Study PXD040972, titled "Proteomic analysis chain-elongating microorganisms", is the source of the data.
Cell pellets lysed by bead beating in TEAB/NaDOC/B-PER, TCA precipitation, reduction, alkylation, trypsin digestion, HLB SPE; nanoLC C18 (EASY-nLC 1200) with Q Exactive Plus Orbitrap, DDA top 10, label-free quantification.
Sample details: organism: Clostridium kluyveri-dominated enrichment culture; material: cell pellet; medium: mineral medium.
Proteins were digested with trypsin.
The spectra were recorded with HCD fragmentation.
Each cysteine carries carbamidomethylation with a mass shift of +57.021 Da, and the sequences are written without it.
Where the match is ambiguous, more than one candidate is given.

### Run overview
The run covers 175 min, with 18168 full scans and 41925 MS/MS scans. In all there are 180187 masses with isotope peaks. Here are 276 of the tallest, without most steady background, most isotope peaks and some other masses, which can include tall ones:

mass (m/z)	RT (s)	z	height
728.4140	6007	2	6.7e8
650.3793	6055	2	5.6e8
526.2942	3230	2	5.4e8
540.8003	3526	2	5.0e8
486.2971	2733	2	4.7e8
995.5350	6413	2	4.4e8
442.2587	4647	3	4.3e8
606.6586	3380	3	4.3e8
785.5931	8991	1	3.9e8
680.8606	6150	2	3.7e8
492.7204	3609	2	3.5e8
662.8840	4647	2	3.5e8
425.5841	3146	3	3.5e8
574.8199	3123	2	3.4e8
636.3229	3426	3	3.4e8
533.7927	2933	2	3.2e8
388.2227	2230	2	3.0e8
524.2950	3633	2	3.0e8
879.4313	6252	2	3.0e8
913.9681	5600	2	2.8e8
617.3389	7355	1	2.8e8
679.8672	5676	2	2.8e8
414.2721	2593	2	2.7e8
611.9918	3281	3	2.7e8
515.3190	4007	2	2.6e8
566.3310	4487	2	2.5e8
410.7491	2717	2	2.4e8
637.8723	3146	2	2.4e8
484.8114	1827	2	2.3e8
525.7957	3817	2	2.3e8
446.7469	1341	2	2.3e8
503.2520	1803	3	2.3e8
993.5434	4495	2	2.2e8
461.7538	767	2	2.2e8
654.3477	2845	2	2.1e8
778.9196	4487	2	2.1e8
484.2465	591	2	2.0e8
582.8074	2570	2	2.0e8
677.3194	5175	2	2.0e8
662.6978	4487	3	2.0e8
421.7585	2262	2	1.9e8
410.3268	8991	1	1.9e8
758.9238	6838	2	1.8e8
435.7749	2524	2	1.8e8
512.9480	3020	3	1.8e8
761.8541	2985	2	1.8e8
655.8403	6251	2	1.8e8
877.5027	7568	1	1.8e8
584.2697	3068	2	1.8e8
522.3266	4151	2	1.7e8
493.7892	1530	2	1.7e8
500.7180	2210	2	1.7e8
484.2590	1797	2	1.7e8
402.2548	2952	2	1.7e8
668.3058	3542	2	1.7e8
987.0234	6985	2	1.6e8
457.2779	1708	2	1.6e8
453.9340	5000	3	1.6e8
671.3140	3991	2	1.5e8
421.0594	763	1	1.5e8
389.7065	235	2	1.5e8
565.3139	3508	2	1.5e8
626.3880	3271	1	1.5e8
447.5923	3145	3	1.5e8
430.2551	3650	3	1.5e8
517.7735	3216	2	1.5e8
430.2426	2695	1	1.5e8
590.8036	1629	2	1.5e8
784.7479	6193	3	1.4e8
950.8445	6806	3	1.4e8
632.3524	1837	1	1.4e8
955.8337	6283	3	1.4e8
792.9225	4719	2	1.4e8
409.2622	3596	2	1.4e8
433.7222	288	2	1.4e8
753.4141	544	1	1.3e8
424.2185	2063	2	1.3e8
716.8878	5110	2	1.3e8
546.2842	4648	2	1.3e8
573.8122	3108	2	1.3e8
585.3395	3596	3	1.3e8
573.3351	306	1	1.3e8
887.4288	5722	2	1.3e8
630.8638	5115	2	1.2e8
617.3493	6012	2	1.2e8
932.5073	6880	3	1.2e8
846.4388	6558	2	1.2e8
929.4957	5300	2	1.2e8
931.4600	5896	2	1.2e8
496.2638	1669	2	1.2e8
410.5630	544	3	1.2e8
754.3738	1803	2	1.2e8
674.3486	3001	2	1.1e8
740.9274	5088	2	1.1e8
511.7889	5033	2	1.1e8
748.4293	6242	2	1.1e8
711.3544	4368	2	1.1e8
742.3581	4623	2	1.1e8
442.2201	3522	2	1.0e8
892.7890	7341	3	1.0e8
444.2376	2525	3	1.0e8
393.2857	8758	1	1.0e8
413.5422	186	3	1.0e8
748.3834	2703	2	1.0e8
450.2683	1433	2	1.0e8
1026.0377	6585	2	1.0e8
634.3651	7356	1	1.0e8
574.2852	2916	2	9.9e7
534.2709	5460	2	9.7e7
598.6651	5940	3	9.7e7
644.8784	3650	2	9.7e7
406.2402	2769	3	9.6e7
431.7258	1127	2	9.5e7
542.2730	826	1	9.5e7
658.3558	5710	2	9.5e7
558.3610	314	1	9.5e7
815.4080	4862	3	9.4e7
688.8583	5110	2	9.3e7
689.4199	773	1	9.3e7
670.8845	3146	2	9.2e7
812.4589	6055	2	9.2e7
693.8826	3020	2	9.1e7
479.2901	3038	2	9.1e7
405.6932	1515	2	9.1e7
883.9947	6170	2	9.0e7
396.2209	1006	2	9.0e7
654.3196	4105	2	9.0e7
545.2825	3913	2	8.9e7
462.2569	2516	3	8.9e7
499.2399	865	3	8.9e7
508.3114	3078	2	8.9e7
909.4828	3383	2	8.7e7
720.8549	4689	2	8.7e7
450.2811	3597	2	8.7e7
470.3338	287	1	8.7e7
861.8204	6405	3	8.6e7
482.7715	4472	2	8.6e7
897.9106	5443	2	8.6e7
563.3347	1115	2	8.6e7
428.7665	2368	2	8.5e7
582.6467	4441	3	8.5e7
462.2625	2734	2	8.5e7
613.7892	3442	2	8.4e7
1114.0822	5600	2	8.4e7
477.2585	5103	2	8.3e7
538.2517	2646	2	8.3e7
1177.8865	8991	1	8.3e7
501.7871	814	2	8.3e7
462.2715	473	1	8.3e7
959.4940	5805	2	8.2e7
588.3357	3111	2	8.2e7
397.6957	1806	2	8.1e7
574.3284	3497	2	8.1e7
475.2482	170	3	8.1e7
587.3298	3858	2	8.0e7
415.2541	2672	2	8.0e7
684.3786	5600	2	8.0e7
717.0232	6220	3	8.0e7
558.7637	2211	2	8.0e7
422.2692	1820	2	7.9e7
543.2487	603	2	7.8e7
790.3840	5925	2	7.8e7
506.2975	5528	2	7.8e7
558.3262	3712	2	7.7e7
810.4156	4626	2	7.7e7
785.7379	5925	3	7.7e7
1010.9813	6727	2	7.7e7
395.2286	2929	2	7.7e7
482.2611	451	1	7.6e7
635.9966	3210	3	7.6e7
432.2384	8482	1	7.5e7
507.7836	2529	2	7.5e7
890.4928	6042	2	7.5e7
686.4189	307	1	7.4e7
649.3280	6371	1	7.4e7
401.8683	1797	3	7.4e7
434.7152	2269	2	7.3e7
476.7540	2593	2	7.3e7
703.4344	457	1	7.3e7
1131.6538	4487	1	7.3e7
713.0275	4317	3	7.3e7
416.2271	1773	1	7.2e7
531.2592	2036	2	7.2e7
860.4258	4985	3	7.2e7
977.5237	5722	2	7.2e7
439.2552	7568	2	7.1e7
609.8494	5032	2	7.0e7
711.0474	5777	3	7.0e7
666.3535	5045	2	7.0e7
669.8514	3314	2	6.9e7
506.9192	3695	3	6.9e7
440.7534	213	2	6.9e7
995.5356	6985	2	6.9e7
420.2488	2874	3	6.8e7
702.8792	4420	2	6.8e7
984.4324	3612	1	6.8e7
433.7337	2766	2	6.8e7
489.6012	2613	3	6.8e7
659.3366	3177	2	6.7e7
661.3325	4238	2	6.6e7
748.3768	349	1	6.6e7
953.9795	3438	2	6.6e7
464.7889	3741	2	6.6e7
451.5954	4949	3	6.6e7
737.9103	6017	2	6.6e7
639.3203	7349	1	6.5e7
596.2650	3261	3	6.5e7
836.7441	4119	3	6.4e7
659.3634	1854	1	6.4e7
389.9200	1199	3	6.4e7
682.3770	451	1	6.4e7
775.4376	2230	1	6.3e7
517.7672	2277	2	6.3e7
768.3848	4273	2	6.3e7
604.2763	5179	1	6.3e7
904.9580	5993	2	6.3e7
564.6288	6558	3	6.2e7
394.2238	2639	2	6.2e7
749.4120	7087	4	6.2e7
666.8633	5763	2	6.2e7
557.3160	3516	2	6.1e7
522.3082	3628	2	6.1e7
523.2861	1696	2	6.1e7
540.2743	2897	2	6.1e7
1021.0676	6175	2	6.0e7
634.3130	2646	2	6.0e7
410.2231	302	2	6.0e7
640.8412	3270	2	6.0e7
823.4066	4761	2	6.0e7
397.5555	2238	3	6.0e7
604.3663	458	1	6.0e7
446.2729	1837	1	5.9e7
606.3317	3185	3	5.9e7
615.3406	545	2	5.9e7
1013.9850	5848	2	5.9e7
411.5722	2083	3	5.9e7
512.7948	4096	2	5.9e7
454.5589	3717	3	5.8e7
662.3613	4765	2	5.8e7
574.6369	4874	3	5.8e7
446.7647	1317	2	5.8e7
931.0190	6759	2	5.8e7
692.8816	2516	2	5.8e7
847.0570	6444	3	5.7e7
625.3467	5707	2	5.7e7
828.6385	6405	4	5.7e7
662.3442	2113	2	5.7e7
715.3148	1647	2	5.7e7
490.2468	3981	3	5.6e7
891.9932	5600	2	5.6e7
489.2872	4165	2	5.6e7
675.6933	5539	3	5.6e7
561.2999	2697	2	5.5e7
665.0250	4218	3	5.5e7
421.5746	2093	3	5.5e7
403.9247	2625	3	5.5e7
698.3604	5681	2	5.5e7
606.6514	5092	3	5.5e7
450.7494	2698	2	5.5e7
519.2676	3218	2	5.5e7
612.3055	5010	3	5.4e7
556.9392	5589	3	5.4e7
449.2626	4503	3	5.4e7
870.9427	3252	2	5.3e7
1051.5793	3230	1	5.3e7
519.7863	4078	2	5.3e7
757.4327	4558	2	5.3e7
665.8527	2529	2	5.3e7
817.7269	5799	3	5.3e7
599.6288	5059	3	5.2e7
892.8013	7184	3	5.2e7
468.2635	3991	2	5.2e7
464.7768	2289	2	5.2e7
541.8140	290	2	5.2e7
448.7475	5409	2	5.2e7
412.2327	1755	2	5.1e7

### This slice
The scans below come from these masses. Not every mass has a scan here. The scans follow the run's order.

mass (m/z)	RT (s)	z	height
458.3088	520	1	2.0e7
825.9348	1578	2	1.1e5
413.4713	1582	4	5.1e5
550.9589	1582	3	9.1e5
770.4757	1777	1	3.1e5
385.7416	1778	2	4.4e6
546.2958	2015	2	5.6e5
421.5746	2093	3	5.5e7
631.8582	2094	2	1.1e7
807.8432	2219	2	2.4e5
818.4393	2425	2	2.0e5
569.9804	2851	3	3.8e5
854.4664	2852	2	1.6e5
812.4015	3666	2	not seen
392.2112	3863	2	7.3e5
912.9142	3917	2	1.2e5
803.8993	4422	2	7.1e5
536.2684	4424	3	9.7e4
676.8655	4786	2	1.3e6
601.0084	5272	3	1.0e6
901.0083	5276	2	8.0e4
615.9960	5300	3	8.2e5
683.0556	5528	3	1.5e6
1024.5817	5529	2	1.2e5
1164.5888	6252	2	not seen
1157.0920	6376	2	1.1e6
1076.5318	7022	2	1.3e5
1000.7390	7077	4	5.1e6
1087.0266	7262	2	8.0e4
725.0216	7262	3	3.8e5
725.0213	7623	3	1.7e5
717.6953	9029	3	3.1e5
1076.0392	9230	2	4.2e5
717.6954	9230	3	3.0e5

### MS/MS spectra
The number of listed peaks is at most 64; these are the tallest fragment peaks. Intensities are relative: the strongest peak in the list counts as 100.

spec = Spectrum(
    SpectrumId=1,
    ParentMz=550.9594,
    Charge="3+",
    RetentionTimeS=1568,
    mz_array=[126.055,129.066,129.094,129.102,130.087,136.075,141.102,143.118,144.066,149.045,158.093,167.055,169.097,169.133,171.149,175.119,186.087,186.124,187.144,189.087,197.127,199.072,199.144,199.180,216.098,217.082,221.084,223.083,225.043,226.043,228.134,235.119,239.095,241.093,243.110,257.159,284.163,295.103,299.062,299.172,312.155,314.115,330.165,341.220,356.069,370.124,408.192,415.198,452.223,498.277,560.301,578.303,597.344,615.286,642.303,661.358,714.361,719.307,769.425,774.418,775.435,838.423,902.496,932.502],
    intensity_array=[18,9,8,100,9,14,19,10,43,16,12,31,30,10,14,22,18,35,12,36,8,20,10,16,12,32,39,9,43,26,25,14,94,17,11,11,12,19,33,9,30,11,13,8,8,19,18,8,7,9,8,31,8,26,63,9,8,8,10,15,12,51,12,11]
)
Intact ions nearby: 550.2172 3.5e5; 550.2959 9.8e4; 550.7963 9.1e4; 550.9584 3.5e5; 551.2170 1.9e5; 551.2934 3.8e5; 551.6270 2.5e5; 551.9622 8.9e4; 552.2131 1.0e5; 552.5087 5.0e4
Hits: {"DTILNAGKPVPHM(ox)NK": "strong, 90%"}
Assignments:
| m/z | ion |
|---|---|
| 129.10 | y1-18 |
| 130.09 | y1-17 |
| 189.09 | a2 |
| 199.07 | b2-18 |
| 217.08 | b2 |
| 243.11 | internal NAG |
| 257.16 | internal AGK |
| 299.17 | internal LNA |
| 312.16 | b3-18 |
| 330.17 | b3 |
| 341.22 | internal ILN |
| 408.19 | y3 |
| 578.30 | y5-64 |
| 642.30 | y5 |
| 661.36 | y12^2+ |
| 838.42 | y7 |

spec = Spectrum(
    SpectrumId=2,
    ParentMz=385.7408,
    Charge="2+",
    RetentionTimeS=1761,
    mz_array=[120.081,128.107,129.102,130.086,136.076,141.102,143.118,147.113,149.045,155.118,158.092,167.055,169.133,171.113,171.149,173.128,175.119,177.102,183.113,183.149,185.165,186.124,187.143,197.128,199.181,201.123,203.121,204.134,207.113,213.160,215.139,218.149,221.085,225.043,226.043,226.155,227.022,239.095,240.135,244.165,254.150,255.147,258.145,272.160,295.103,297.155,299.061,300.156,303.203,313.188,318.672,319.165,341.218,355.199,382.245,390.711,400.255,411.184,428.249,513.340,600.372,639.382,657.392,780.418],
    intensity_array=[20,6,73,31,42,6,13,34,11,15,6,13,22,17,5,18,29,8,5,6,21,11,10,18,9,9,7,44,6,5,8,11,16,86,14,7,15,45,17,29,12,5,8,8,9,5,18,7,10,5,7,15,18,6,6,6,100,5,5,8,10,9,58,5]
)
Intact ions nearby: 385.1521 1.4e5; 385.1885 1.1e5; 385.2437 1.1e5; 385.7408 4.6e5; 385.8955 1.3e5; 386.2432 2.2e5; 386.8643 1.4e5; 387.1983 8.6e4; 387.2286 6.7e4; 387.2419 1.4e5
Hits: {"IGSLPVGK": "very strong, 99%"}
Assignments:
| m/z | ion |
|---|---|
| 129.10 | y1-18 |
| 130.09 | y1-17 |
| 143.12 | a2 |
| 147.11 | y1 |
| 171.11 | b2 |
| 186.12 | y2-18 |
| 204.13 | y2 |
| 240.14 | b3-18 |
| 254.15 | internal PVG |
| 258.15 | b3 |
| 303.20 | y3 |
| 355.20 | internal GSLP |
| 382.25 | y4-18 |
| 400.26 | y4 |
| 513.34 | y5 |
| 600.37 | y6 |
| 639.38 | y7-18 |
| 657.39 | y7 |

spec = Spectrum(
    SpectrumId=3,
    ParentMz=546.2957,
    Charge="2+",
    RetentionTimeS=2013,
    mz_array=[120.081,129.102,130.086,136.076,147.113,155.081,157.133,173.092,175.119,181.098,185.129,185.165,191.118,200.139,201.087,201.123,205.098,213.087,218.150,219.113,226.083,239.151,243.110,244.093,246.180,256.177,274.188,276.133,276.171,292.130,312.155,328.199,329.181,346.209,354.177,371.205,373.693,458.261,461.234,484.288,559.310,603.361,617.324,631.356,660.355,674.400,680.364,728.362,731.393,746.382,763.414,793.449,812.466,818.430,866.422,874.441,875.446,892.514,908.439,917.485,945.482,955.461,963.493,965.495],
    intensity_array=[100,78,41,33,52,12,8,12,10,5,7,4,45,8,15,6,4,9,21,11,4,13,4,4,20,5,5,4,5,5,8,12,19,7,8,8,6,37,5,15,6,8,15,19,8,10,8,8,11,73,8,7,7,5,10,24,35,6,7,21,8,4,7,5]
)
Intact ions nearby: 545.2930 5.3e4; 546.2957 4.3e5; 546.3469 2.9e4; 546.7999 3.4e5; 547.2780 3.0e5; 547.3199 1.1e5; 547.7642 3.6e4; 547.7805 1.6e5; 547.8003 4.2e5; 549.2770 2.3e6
Hits: {"VRDLFDQAK": "very strong, 99%"}
Assignments:
| m/z | ion |
|---|---|
| 120.08 | imm. F |
| 129.10 | y1-18 |
| 130.09 | y1-17 |
| 147.11 | y1 |
| 200.14 | y2-18 |
| 201.12 | y2-17 |
| 218.15 | y2 |
| 239.15 | b2-17 |
| 244.09 | internal DQ |
| 256.18 | b2 |
| 328.20 | y3-18 |
| 329.18 | y3-17 |
| 346.21 | y3 |
| 354.18 | b3-17 |
| 371.21 | b3 |
| 373.69 | b6^2+ |
| 461.23 | y4 |
| 484.29 | b4 |
| 603.36 | a5 |
| 631.36 | b5 |
| 746.38 | b6 |
| 874.44 | b7 |
| 917.49 | a8 |
| 945.48 | b8 |

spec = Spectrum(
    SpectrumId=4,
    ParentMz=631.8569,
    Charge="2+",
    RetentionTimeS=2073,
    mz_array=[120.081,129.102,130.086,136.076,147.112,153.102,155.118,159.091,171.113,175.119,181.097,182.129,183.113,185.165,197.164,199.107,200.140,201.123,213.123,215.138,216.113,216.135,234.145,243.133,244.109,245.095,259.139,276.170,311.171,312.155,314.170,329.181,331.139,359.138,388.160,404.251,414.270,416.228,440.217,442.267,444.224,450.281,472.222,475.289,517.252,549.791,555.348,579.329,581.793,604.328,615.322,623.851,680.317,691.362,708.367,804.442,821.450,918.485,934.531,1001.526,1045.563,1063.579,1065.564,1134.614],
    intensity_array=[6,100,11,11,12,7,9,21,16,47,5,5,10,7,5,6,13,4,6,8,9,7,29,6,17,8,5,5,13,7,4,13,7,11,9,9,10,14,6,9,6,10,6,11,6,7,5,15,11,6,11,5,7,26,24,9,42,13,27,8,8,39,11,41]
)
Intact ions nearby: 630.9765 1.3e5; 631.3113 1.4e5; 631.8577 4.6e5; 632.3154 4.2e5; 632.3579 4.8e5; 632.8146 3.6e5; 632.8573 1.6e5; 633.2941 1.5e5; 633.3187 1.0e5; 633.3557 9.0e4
Hits: {"KAEIIEEFKR": "very strong, 99%"}
Assignments:
| m/z | ion |
|---|---|
| 120.08 | imm. F |
| 175.12 | y1 |
| 182.13 | b2-18 |
| 183.11 | b2-17 |
| 200.14 | b2 |
| 311.17 | b3-18 |
| 312.16 | b3-17 |
| 314.17 | internal AEI |
| 329.18 | b3 |
| 414.27 | a4 |
| 442.27 | b4 |
| 450.28 | y3 |
| 555.35 | b5 |
| 579.33 | y4 |
| 708.37 | y5 |
| 821.45 | y6 |
| 934.53 | y7 |
| 1045.56 | y8-18 |
| 1063.58 | y8 |
| 1134.61 | y9 |

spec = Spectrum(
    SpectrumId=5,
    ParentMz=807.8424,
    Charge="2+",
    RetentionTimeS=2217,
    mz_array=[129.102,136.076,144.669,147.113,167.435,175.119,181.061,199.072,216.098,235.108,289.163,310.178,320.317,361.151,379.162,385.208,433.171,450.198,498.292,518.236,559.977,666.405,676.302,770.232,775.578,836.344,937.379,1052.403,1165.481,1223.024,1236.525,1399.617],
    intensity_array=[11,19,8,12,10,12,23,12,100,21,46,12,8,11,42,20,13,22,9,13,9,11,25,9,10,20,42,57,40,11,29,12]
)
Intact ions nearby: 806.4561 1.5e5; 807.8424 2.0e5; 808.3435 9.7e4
Hits: {"SQYAIDTCGTGGDGGR": "very strong, 99%"}
Assignments:
| m/z | ion |
|---|---|
| 136.08 | imm. Y |
| 175.12 | y1 |
| 199.07 | b2-17 |
| 216.10 | b2 |
| 235.11 | internal YA |
| 289.16 | y3 |
| 361.15 | b3-18 |
| 379.16 | b3 |
| 433.17 | b4-17 |
| 450.20 | b4 |
| 518.24 | y6 |
| 676.30 | y8 |
| 836.34 | y9 |
| 937.38 | y10 |
| 1052.40 | y11 |
| 1165.48 | y12 |
| 1236.53 | y13 |

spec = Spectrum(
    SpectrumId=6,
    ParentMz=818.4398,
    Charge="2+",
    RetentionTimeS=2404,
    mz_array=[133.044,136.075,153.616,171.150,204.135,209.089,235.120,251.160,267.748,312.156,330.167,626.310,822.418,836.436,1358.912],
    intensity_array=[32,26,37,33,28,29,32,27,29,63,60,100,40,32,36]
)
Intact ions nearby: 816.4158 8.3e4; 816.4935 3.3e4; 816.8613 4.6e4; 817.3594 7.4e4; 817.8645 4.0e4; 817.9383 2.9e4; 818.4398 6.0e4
Hits: {"DTILNAGKPVPHMNK picked at isotope +1": "weak, 60%"}
Assignments:
| m/z | ion |
|---|---|
| 235.12 | internal PH |
| 312.16 | b3-18 |
| 330.17 | b3 |
| 626.31 | y5 |
| 822.42 | y7 |

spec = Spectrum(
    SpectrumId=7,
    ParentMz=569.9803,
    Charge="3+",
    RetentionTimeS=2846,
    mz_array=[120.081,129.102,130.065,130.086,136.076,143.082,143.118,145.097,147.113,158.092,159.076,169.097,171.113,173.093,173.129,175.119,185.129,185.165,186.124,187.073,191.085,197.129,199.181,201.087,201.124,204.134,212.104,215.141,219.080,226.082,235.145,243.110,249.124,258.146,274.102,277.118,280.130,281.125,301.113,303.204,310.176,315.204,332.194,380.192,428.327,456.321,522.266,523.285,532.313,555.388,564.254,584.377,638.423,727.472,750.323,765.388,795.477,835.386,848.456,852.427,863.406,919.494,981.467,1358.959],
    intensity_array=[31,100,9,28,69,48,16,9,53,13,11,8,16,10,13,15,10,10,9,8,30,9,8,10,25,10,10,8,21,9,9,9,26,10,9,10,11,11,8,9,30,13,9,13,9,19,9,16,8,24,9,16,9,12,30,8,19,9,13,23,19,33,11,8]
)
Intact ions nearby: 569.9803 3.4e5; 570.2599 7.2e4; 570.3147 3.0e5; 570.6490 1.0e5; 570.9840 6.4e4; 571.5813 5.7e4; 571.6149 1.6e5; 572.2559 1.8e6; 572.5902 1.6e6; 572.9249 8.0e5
Hits: {"KTLIVTAESNQNVYK": "very strong, 99%"}
Assignments:
| m/z | ion |
|---|---|
| 129.10 | y1-18 |
| 130.09 | y1-17 |
| 136.08 | imm. Y |
| 147.11 | y1 |
| 310.18 | y2 |
| 428.33 | a4 |
| 456.32 | b4 |
| 523.29 | y4 |
| 555.39 | b5 |
| 638.42 | b6-18 |
| 727.47 | b7 |
| 765.39 | y6 |
| 835.39 | y7-17 |
| 852.43 | y7 |
| 981.47 | y8 |

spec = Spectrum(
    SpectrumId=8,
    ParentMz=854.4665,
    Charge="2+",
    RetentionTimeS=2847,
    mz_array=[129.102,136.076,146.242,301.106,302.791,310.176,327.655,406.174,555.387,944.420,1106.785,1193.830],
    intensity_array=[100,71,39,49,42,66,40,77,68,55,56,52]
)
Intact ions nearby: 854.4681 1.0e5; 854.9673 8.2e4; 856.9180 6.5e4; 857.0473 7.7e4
Hits: {"KTLIVTAESNQNVYK": "weak, 60%"}
Assignments:
| m/z | ion |
|---|---|
| 129.10 | y1-18 |
| 136.08 | imm. Y |
| 310.18 | y2 |
| 555.39 | b5 |

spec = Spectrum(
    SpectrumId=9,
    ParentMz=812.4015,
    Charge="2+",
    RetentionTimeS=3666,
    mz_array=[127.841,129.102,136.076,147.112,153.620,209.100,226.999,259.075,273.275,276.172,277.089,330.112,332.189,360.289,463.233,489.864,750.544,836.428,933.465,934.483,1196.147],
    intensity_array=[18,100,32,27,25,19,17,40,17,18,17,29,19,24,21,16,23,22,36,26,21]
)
Hits: {"EM(ox)AQTLAAQTVMGGAK picked at isotope +1": "strong, 90%"}
Assignments:
| m/z | ion |
|---|---|
| 129.10 | y1-18 |
| 147.11 | y1 |
| 259.08 | b2-18 |
| 277.09 | b2 |
| 330.11 | b3-18 |
| 332.19 | y4 |
| 463.23 | y5 |
| 933.47 | y10 |

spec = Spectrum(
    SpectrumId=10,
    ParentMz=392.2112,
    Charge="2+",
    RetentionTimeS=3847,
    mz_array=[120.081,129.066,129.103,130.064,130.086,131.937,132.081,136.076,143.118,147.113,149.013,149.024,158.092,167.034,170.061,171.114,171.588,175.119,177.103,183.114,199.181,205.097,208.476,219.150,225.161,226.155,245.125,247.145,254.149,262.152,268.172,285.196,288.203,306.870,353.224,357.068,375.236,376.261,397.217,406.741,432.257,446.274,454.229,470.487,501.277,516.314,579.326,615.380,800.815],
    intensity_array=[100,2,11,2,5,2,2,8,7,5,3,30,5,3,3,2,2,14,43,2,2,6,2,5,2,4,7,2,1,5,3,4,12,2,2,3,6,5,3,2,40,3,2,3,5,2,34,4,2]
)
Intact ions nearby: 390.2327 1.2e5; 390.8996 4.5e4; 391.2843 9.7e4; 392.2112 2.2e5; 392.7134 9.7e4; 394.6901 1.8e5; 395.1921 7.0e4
Hits: {"GFFGISR": "strong, 85%"}
Assignments:
| m/z | ion |
|---|---|
| 120.08 | imm. F |
| 143.12 | internal GI-28 |
| 158.09 | y1-17 |
| 171.11 | internal GI |
| 175.12 | y1 |
| 177.10 | a2 |
| 205.10 | b2 |
| 245.13 | y2-17 |
| 262.15 | y2 |
| 375.24 | y3 |
| 432.26 | y4 |
| 579.33 | y5 |

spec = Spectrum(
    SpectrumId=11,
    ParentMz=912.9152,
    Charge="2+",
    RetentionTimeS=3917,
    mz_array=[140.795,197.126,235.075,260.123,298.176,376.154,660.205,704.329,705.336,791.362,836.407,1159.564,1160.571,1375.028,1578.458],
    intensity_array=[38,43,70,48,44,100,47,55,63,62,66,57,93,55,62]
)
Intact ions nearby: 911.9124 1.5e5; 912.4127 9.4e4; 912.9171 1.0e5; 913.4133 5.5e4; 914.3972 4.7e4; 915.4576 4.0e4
Hits: {"DIM(ox)SSNPVTASPDMDVK picked at isotope +2": "strong, 90%"}
Assignments:
| m/z | ion |
|---|---|
| 260.12 | internal TAS |
| 298.18 | internal PVT |
| 376.15 | b3 |
| 704.33 | y6 |
| 705.34 | y6 13C |
| 791.36 | y7 |
| 1159.56 | y11 |
| 1160.57 | y11 13C |

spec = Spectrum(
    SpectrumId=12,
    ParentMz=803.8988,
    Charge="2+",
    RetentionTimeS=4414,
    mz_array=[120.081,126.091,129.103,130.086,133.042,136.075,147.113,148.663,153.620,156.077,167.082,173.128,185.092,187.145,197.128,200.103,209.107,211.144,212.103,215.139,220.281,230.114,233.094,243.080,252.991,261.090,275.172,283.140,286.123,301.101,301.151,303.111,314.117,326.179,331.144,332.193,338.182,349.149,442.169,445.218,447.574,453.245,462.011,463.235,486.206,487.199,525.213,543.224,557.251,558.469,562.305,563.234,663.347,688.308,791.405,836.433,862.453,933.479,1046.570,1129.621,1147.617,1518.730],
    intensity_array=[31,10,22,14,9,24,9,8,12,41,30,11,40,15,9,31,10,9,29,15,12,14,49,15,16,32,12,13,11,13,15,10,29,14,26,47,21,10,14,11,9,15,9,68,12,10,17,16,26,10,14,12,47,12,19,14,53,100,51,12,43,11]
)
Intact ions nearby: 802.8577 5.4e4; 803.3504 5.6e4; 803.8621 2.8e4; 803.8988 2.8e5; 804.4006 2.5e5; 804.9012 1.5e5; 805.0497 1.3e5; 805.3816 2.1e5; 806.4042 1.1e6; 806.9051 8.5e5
Hits: {"EMAQTLAAQTVMGGAK": "very strong, 99%"}
Assignments:
| m/z | ion |
|---|---|
| 129.10 | y1-18 |
| 130.09 | y1-17 |
| 147.11 | y1 |
| 187.15 | internal TL-28 |
| 197.13 | internal TL-18 |
| 200.10 | internal AQ |
| 212.10 | internal QT-18 |
| 215.14 | internal TL |
| 230.11 | internal QT |
| 233.09 | a2 |
| 243.08 | b2-18 |
| 261.09 | b2 |
| 275.17 | y3 |
| 283.14 | internal AQT-18 |
| 301.15 | internal AQT |
| 314.12 | b3-18 |
| 331.14 | internal MAQ |
| 332.19 | y4 |
| 463.24 | y5 |
| 543.22 | b5-18 |
| 562.31 | y6 |
| 663.35 | y7 |
| 791.41 | y8 |
| 862.45 | y9 |
| 933.48 | y10 |
| 1046.57 | y11 |
| 1147.62 | y12 |

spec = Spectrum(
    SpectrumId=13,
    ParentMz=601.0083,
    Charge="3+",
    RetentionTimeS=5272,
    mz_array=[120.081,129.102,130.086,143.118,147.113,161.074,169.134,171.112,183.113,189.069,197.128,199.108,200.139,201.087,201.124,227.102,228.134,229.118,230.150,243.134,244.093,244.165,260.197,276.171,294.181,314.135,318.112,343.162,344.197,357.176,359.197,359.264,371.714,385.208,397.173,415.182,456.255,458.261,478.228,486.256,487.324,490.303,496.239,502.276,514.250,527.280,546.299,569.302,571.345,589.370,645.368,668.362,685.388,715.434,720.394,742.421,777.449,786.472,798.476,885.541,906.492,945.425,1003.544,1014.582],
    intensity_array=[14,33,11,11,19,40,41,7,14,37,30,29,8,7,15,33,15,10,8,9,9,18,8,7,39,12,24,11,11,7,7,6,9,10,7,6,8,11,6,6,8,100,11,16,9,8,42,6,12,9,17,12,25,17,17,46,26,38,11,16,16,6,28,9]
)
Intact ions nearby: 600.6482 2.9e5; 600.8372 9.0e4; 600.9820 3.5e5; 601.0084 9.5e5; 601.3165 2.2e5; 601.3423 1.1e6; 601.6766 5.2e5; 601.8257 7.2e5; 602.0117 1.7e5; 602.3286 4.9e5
Hits: {"TKEVINIPESTVPVFK": "very strong, 99%"}
Assignments:
| m/z | ion |
|---|---|
| 120.08 | imm. F |
| 129.10 | y1-18 |
| 130.09 | y1-17 |
| 147.11 | y1 |
| 197.13 | y3^2+ |
| 230.15 | b2 |
| 276.17 | y2-18 |
| 294.18 | y2 |
| 314.14 | internal PES |
| 344.20 | internal PVF |
| 359.20 | b3 |
| 385.21 | internal STVP |
| 415.18 | internal PEST |
| 458.26 | b4 |
| 490.30 | y4 |
| 502.28 | y9^2+ |
| 514.25 | internal PESTV |
| 571.35 | b5 |
| 589.37 | y5 |
| 668.36 | b6-17 |
| 685.39 | b6 |
| 777.45 | y7 |
| 798.48 | b7 |
| 906.49 | y8 |
| 1003.54 | y9 |

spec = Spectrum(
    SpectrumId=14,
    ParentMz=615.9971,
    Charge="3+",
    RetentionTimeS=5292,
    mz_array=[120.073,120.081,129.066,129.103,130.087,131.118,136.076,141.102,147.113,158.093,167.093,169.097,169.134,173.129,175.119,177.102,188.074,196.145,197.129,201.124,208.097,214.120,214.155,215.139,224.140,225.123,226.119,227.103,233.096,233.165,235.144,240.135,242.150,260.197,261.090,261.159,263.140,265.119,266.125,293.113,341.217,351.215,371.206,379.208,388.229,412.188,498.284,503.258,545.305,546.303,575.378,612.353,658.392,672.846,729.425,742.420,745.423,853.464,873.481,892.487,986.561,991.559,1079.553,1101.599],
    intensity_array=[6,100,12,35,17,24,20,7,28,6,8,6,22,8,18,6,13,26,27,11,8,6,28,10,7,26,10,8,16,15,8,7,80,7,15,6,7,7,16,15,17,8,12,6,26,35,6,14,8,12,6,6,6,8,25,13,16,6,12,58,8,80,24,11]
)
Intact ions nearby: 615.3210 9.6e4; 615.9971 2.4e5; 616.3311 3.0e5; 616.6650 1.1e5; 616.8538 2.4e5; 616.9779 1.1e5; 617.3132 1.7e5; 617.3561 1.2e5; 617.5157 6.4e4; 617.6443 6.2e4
Hits: {"QIFIAGHPEYDTLTLK": "strong, 90%"}
Assignments:
| m/z | ion |
|---|---|
| 120.08 | imm. F |
| 129.10 | y1-18 |
| 130.09 | y1-17 |
| 136.08 | imm. Y |
| 147.11 | y1 |
| 214.16 | a2 |
| 224.14 | b2-18 |
| 225.12 | b2-17 |
| 242.15 | b2 |
| 260.20 | y2 |
| 266.13 | internal AGH |
| 371.21 | b3-18 |
| 379.21 | internal IAGH |
| 575.38 | y5 |
| 612.35 | b6-18 |
| 672.85 | y12^2+ |
| 853.46 | y7 |
| 1079.55 | y9 |
Probable co-eluting peptide: IQVYILDVNR/2 at m/z 616.85, with y1 175.12, b3 341.22, y3 388.23, y4 503.26, y6 729.43, y7 892.49, y8 991.56

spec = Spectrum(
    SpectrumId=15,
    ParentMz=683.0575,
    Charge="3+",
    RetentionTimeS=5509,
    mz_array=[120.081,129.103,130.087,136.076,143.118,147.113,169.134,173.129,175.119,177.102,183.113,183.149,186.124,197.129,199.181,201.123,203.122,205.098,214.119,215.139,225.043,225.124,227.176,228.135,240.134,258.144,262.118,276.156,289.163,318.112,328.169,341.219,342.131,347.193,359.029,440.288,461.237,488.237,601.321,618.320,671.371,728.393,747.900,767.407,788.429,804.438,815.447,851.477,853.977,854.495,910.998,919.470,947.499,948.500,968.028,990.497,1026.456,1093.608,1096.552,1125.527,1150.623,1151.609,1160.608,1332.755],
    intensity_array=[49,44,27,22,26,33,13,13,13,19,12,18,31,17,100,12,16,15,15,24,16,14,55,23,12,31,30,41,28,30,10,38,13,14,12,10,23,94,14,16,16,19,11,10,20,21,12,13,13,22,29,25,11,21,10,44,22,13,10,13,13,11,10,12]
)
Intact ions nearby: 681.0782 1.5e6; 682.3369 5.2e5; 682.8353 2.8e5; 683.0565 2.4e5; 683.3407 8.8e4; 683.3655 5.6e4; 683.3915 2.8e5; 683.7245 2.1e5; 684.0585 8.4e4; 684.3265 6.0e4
Hits: {"ILNVIGRPVDELGPINAEK": "very strong, 99%"}
Assignments:
| m/z | ion |
|---|---|
| 129.10 | y1-18 |
| 130.09 | y1-17 |
| 147.11 | y1 |
| 199.18 | a2 |
| 227.18 | b2 |
| 258.14 | y2-18 |
| 276.16 | y2 |
| 341.22 | b3 |
| 347.19 | y3 |
| 440.29 | b4 |
| 461.24 | y4 |
| 671.37 | y6 |
| 728.39 | y7 |
| 747.90 | y14^2+ |
| 804.44 | y15^2+ |
| 853.98 | y16^2+ |
| 911.00 | y17^2+ |
Probable co-eluting peptide: ADMVMTLIPDEK/2 at m/z 681.84, with b3 318.11, y4 488.24, y5 601.32, y7 815.45

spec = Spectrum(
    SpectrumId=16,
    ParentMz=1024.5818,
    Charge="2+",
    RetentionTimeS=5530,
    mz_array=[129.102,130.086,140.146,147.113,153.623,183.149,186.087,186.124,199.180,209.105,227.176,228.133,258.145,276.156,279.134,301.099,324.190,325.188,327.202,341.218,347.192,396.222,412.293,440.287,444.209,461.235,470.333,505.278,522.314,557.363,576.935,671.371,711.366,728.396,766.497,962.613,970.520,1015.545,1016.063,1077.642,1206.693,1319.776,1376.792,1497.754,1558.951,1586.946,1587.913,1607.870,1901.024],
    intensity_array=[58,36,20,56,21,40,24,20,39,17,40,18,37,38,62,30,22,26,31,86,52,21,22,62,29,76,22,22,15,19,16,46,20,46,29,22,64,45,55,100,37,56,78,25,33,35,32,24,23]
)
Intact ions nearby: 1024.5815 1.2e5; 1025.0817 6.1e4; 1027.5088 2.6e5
Hits: {"ILNVIGRPVDELGPINAEK picked at isotope +1": "very strong, 99%"}
Assignments:
| m/z | ion |
|---|---|
| 129.10 | y1-18 |
| 130.09 | y1-17 |
| 147.11 | y1 |
| 186.09 | internal NA |
| 199.18 | a2 |
| 227.18 | b2 |
| 228.13 | internal LN |
| 258.15 | y2-18 |
| 276.16 | y2 |
| 324.19 | b3-17 |
| 325.19 | internal PIN |
| 327.20 | internal LNV |
| 341.22 | b3 |
| 347.19 | y3 |
| 396.22 | internal PINA |
| 412.29 | a4 |
| 440.29 | b4 |
| 444.21 | y4-17 |
| 461.24 | y4 |
| 671.37 | y6 |
| 711.37 | y7-17 |
| 728.40 | y7 |
| 766.50 | b7 |
| 962.61 | b9 |
| 970.52 | y9 |
| 1077.64 | b10 |
| 1206.69 | b11 |
| 1319.78 | b12 |
| 1376.79 | b13 |
| 1586.95 | b15 |
| 1607.87 | y15 |

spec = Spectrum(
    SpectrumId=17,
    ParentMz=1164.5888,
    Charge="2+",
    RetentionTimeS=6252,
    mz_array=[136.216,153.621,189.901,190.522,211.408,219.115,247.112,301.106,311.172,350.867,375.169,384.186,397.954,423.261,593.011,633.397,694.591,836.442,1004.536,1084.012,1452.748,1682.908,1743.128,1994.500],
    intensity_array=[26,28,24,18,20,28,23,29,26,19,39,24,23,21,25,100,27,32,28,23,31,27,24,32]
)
Hits: {"M(ox)VQQGAFVYGNIGNEAPLYIK": "strong, 90%"}
Assignments:
| m/z | ion |
|---|---|
| 219.12 | a2 |
| 247.11 | b2 |
| 311.17 | b3-64 |
| 375.17 | b3 |
| 423.26 | y3 |
| 633.40 | y5 |
| 1004.54 | y9 |

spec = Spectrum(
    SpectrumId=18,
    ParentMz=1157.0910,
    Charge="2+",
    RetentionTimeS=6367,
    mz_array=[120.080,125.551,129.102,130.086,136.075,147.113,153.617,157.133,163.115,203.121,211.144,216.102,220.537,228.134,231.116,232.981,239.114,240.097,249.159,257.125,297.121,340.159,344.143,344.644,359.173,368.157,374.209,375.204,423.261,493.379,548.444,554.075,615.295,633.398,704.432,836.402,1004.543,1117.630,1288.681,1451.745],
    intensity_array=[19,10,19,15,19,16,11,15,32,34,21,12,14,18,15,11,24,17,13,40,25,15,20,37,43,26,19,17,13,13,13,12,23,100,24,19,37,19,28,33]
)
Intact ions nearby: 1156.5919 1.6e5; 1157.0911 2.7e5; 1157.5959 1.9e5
Hits: {"MVQQGAFVYGNIGNEAPLYIK picked at isotope +1": "very strong, 99%"}
Assignments:
| m/z | ion |
|---|---|
| 120.08 | imm. F |
| 129.10 | y1-18 |
| 130.09 | y1-17 |
| 136.08 | imm. Y |
| 147.11 | y1 |
| 203.12 | a2 |
| 211.14 | internal PL |
| 228.13 | internal VQ |
| 231.12 | b2 |
| 257.13 | internal QQ |
| 359.17 | b3 |
| 374.21 | internal PLY |
| 375.20 | internal GAFV |
| 423.26 | y3 |
| 615.30 | b6 |
| 633.40 | y5 |
| 704.43 | y6 |
| 1004.54 | y9 |
| 1117.63 | y10 |
| 1288.68 | y12 |
| 1451.75 | y13 |

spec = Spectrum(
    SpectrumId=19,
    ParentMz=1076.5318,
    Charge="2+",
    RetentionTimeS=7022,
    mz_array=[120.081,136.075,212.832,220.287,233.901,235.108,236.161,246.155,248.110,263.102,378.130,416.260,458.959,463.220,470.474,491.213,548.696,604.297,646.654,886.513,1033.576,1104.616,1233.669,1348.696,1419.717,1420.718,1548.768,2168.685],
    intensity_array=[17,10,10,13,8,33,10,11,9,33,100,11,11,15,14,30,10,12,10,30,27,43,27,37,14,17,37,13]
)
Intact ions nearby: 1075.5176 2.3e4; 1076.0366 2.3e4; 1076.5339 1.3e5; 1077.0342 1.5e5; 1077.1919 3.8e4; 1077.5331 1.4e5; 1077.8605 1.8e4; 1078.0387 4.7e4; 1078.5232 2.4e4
Hits: {"DFDLIEAN(deam)EAFAAQSIAVAR": "very strong, 98%"}
Assignments:
| m/z | ion |
|---|---|
| 120.08 | imm. F |
| 235.11 | a2 |
| 246.16 | y2 |
| 263.10 | b2 |
| 378.13 | b3 |
| 416.26 | y4 |
| 463.22 | a4 |
| 491.21 | b4 |
| 604.30 | b5 |
| 886.51 | y9 |
| 1033.58 | y10 |
| 1104.62 | y11 |
| 1233.67 | y12 |
| 1348.70 | y13 |
| 1419.72 | y14 |
| 1420.72 | y14 13C |
| 1548.77 | y15 |

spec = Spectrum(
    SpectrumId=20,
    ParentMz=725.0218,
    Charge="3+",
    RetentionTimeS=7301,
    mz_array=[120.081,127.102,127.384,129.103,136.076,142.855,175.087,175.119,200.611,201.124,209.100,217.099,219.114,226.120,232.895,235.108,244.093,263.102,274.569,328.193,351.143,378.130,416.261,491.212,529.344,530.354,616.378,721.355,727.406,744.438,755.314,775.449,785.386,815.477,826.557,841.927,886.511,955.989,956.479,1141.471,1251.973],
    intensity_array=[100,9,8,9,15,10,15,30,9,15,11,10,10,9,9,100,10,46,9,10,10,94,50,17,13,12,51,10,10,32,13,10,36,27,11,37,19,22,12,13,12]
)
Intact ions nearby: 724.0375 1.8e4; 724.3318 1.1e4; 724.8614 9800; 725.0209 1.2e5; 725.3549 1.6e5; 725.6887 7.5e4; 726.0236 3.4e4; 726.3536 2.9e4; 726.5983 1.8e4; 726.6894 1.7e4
Compared with scan 19, this peptide measures about 20.99 Da heavier. The peaks in common include that scan's b2, b3, b4, y4 and y9.
Hits: {"DFDLIEANEAFAAQSIAVAR and a sodium ion in place of a proton (+21.982 Da), position not fixed by the fragments": "strong, 90%"}
Assignments:
| m/z | ion |
|---|---|
| 120.08 | imm. F |
| 175.12 | y1 |
| 201.12 | internal SI |
| 219.11 | internal AF |
| 235.11 | a2 |
| 244.09 | internal NE |
| 263.10 | b2 |
| 378.13 | b3 |
| 416.26 | y4 |
| 491.21 | b4 |
| 529.34 | y5 |
| 616.38 | y6 |
| 727.41 | y7-17 |
| 744.44 | y7 |
| 785.39 | y15^2+ |
| 815.48 | y8 |
| 841.93 | y16^2+ |
| 886.51 | y9 |
| 955.99 | y18^2+ |

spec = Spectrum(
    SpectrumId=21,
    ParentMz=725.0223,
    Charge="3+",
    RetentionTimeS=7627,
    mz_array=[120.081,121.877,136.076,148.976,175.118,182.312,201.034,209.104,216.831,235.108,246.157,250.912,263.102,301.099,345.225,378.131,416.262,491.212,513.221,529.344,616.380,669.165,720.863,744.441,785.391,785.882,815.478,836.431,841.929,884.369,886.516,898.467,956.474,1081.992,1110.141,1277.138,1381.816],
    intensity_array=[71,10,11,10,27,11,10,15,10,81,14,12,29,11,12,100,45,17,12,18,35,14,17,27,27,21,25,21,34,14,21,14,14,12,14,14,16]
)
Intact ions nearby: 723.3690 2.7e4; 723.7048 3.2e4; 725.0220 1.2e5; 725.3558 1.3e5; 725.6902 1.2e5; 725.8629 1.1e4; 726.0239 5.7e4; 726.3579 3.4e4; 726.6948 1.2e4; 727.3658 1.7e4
The same precursor as scan 20, but 5 min later. A modification may sit on another residue here, which would move the fragments between the two sites. The peaks in common include that scan's y4, y5, y6, y7, y8, y9, y15^2+ and y16^2+.
Hits: {"DFDLIEANEAFAAQSIAVAR, carrying a sodium ion in place of a proton (+21.982 Da) at an undetermined site": "strong, 90%"}
Assignments:
| m/z | ion |
|---|---|
| 120.08 | imm. F |
| 175.12 | y1 |
| 235.11 | a2 |
| 246.16 | y2 |
| 263.10 | b2 |
| 345.23 | y3 |
| 378.13 | b3 |
| 416.26 | y4 |
| 491.21 | b4 |
| 529.34 | y5 |
| 616.38 | y6 |
| 720.86 | y14^2+ |
| 744.44 | y7 |
| 785.39 | y15^2+ |
| 815.48 | y8 |
| 841.93 | y16^2+ |
| 886.52 | y9 |
| 898.47 | y17^2+ |

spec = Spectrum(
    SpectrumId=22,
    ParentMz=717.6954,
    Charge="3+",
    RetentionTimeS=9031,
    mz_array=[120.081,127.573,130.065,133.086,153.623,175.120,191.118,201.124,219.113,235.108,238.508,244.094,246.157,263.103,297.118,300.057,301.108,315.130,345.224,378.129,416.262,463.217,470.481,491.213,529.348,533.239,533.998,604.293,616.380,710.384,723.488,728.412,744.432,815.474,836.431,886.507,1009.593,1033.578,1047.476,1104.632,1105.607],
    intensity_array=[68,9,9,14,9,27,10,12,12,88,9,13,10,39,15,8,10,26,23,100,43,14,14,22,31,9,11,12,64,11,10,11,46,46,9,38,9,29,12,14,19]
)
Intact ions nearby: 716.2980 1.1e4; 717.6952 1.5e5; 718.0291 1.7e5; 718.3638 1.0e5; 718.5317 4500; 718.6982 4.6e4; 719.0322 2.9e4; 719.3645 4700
Against scan 19, this peptide measures about 0.98 Da lighter. Shared peaks include scan 19's b3, b4, b5, y2, y4, y9, y10 and y11.
Hits: {"DFDLIEANEAFAAQSIAVAR": "very strong, 99%"}
Assignments:
| m/z | ion |
|---|---|
| 120.08 | imm. F |
| 175.12 | y1 |
| 191.12 | internal AF-28 |
| 201.12 | internal SI |
| 219.11 | internal AF |
| 235.11 | a2 |
| 244.09 | internal NE |
| 246.16 | y2 |
| 263.10 | b2 |
| 297.12 | internal EAN-18 |
| 315.13 | internal EAN |
| 345.22 | y3 |
| 378.13 | b3 |
| 416.26 | y4 |
| 463.22 | a4 |
| 491.21 | b4 |
| 529.35 | y5 |
| 604.29 | b5 |
| 616.38 | y6 |
| 744.43 | y7 |
| 815.47 | y8 |
| 886.51 | y9 |
| 1033.58 | y10 |
| 1047.48 | b9 |
| 1104.63 | y11 |

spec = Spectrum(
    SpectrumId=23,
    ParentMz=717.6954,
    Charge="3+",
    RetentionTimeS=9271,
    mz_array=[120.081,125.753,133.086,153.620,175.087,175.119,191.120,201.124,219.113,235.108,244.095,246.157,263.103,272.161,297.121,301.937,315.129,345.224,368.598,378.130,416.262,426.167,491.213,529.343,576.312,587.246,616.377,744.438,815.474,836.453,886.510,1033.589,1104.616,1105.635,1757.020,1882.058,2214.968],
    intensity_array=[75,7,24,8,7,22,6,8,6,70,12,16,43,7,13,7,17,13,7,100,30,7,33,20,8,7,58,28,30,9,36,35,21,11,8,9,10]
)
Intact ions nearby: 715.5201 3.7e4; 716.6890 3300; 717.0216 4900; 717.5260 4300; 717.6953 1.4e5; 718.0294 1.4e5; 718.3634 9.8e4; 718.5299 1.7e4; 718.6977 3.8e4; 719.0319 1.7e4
The same precursor as scan 22, but 4 min later. The peaks in common include that scan's y3, y4, y5, y6, y7, y8, y9 and y11.
Hits: {"DFDLIEANEAFAAQSIAVAR": "very strong, 99%"}
Assignments:
| m/z | ion |
|---|---|
| 120.08 | imm. F |
| 175.12 | y1 |
| 191.12 | internal AF-28 |
| 201.12 | internal SI |
| 219.11 | internal AF |
| 235.11 | a2 |
| 244.10 | internal NE |
| 246.16 | y2 |
| 263.10 | b2 |
| 272.16 | internal SIA |
| 297.12 | internal EAN-18 |
| 315.13 | internal EAN |
| 345.22 | y3 |
| 378.13 | b3 |
| 416.26 | y4 |
| 491.21 | b4 |
| 529.34 | y5 |
| 616.38 | y6 |
| 744.44 | y7 |
| 815.47 | y8 |
| 886.51 | y9 |
| 1104.62 | y11 |

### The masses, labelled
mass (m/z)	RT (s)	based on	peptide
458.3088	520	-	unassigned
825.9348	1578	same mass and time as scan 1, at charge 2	DTILNAGKPVPHM(ox)NK
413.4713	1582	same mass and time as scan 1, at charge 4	DTILNAGKPVPHM(ox)NK
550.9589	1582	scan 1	DTILNAGKPVPHM(ox)NK
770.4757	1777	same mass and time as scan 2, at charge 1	IGSLPVGK
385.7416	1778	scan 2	IGSLPVGK
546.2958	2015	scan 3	VRDLFDQAK
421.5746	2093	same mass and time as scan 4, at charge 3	KAEIIEEFKR
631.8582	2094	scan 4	KAEIIEEFKR
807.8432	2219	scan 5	SQYAIDTCGTGGDGGR
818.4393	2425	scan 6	DTILNAGKPVPHMNK picked at isotope +1 (uncertain)
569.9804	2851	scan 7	KTLIVTAESNQNVYK
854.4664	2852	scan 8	KTLIVTAESNQNVYK (uncertain)
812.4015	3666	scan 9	EM(ox)AQTLAAQTVMGGAK picked at isotope +1
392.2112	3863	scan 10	GFFGISR
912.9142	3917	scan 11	DIM(ox)SSNPVTASPDMDVK picked at isotope +2
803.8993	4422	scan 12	EMAQTLAAQTVMGGAK
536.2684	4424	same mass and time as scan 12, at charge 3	EMAQTLAAQTVMGGAK
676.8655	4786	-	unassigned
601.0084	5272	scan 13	TKEVINIPESTVPVFK
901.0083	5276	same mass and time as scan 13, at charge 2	TKEVINIPESTVPVFK
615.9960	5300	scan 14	QIFIAGHPEYDTLTLK
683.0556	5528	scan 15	ILNVIGRPVDELGPINAEK
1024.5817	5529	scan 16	ILNVIGRPVDELGPINAEK picked at isotope +1
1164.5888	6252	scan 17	M(ox)VQQGAFVYGNIGNEAPLYIK
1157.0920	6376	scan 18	MVQQGAFVYGNIGNEAPLYIK picked at isotope +1
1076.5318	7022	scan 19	DFDLIEAN(deam)EAFAAQSIAVAR
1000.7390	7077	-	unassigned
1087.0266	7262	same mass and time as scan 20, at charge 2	DFDLIEANEAFAAQSIAVAR, carrying a sodium ion in place of a proton (+21.982 Da) at an undetermined site
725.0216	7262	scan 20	DFDLIEANEAFAAQSIAVAR and a sodium ion in place of a proton (+21.982 Da), position not fixed by the fragments
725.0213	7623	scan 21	DFDLIEANEAFAAQSIAVAR + a sodium ion in place of a proton (+21.982 Da) (site open)
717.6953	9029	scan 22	DFDLIEANEAFAAQSIAVAR
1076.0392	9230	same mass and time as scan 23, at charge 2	DFDLIEANEAFAAQSIAVAR
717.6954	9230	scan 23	DFDLIEANEAFAAQSIAVAR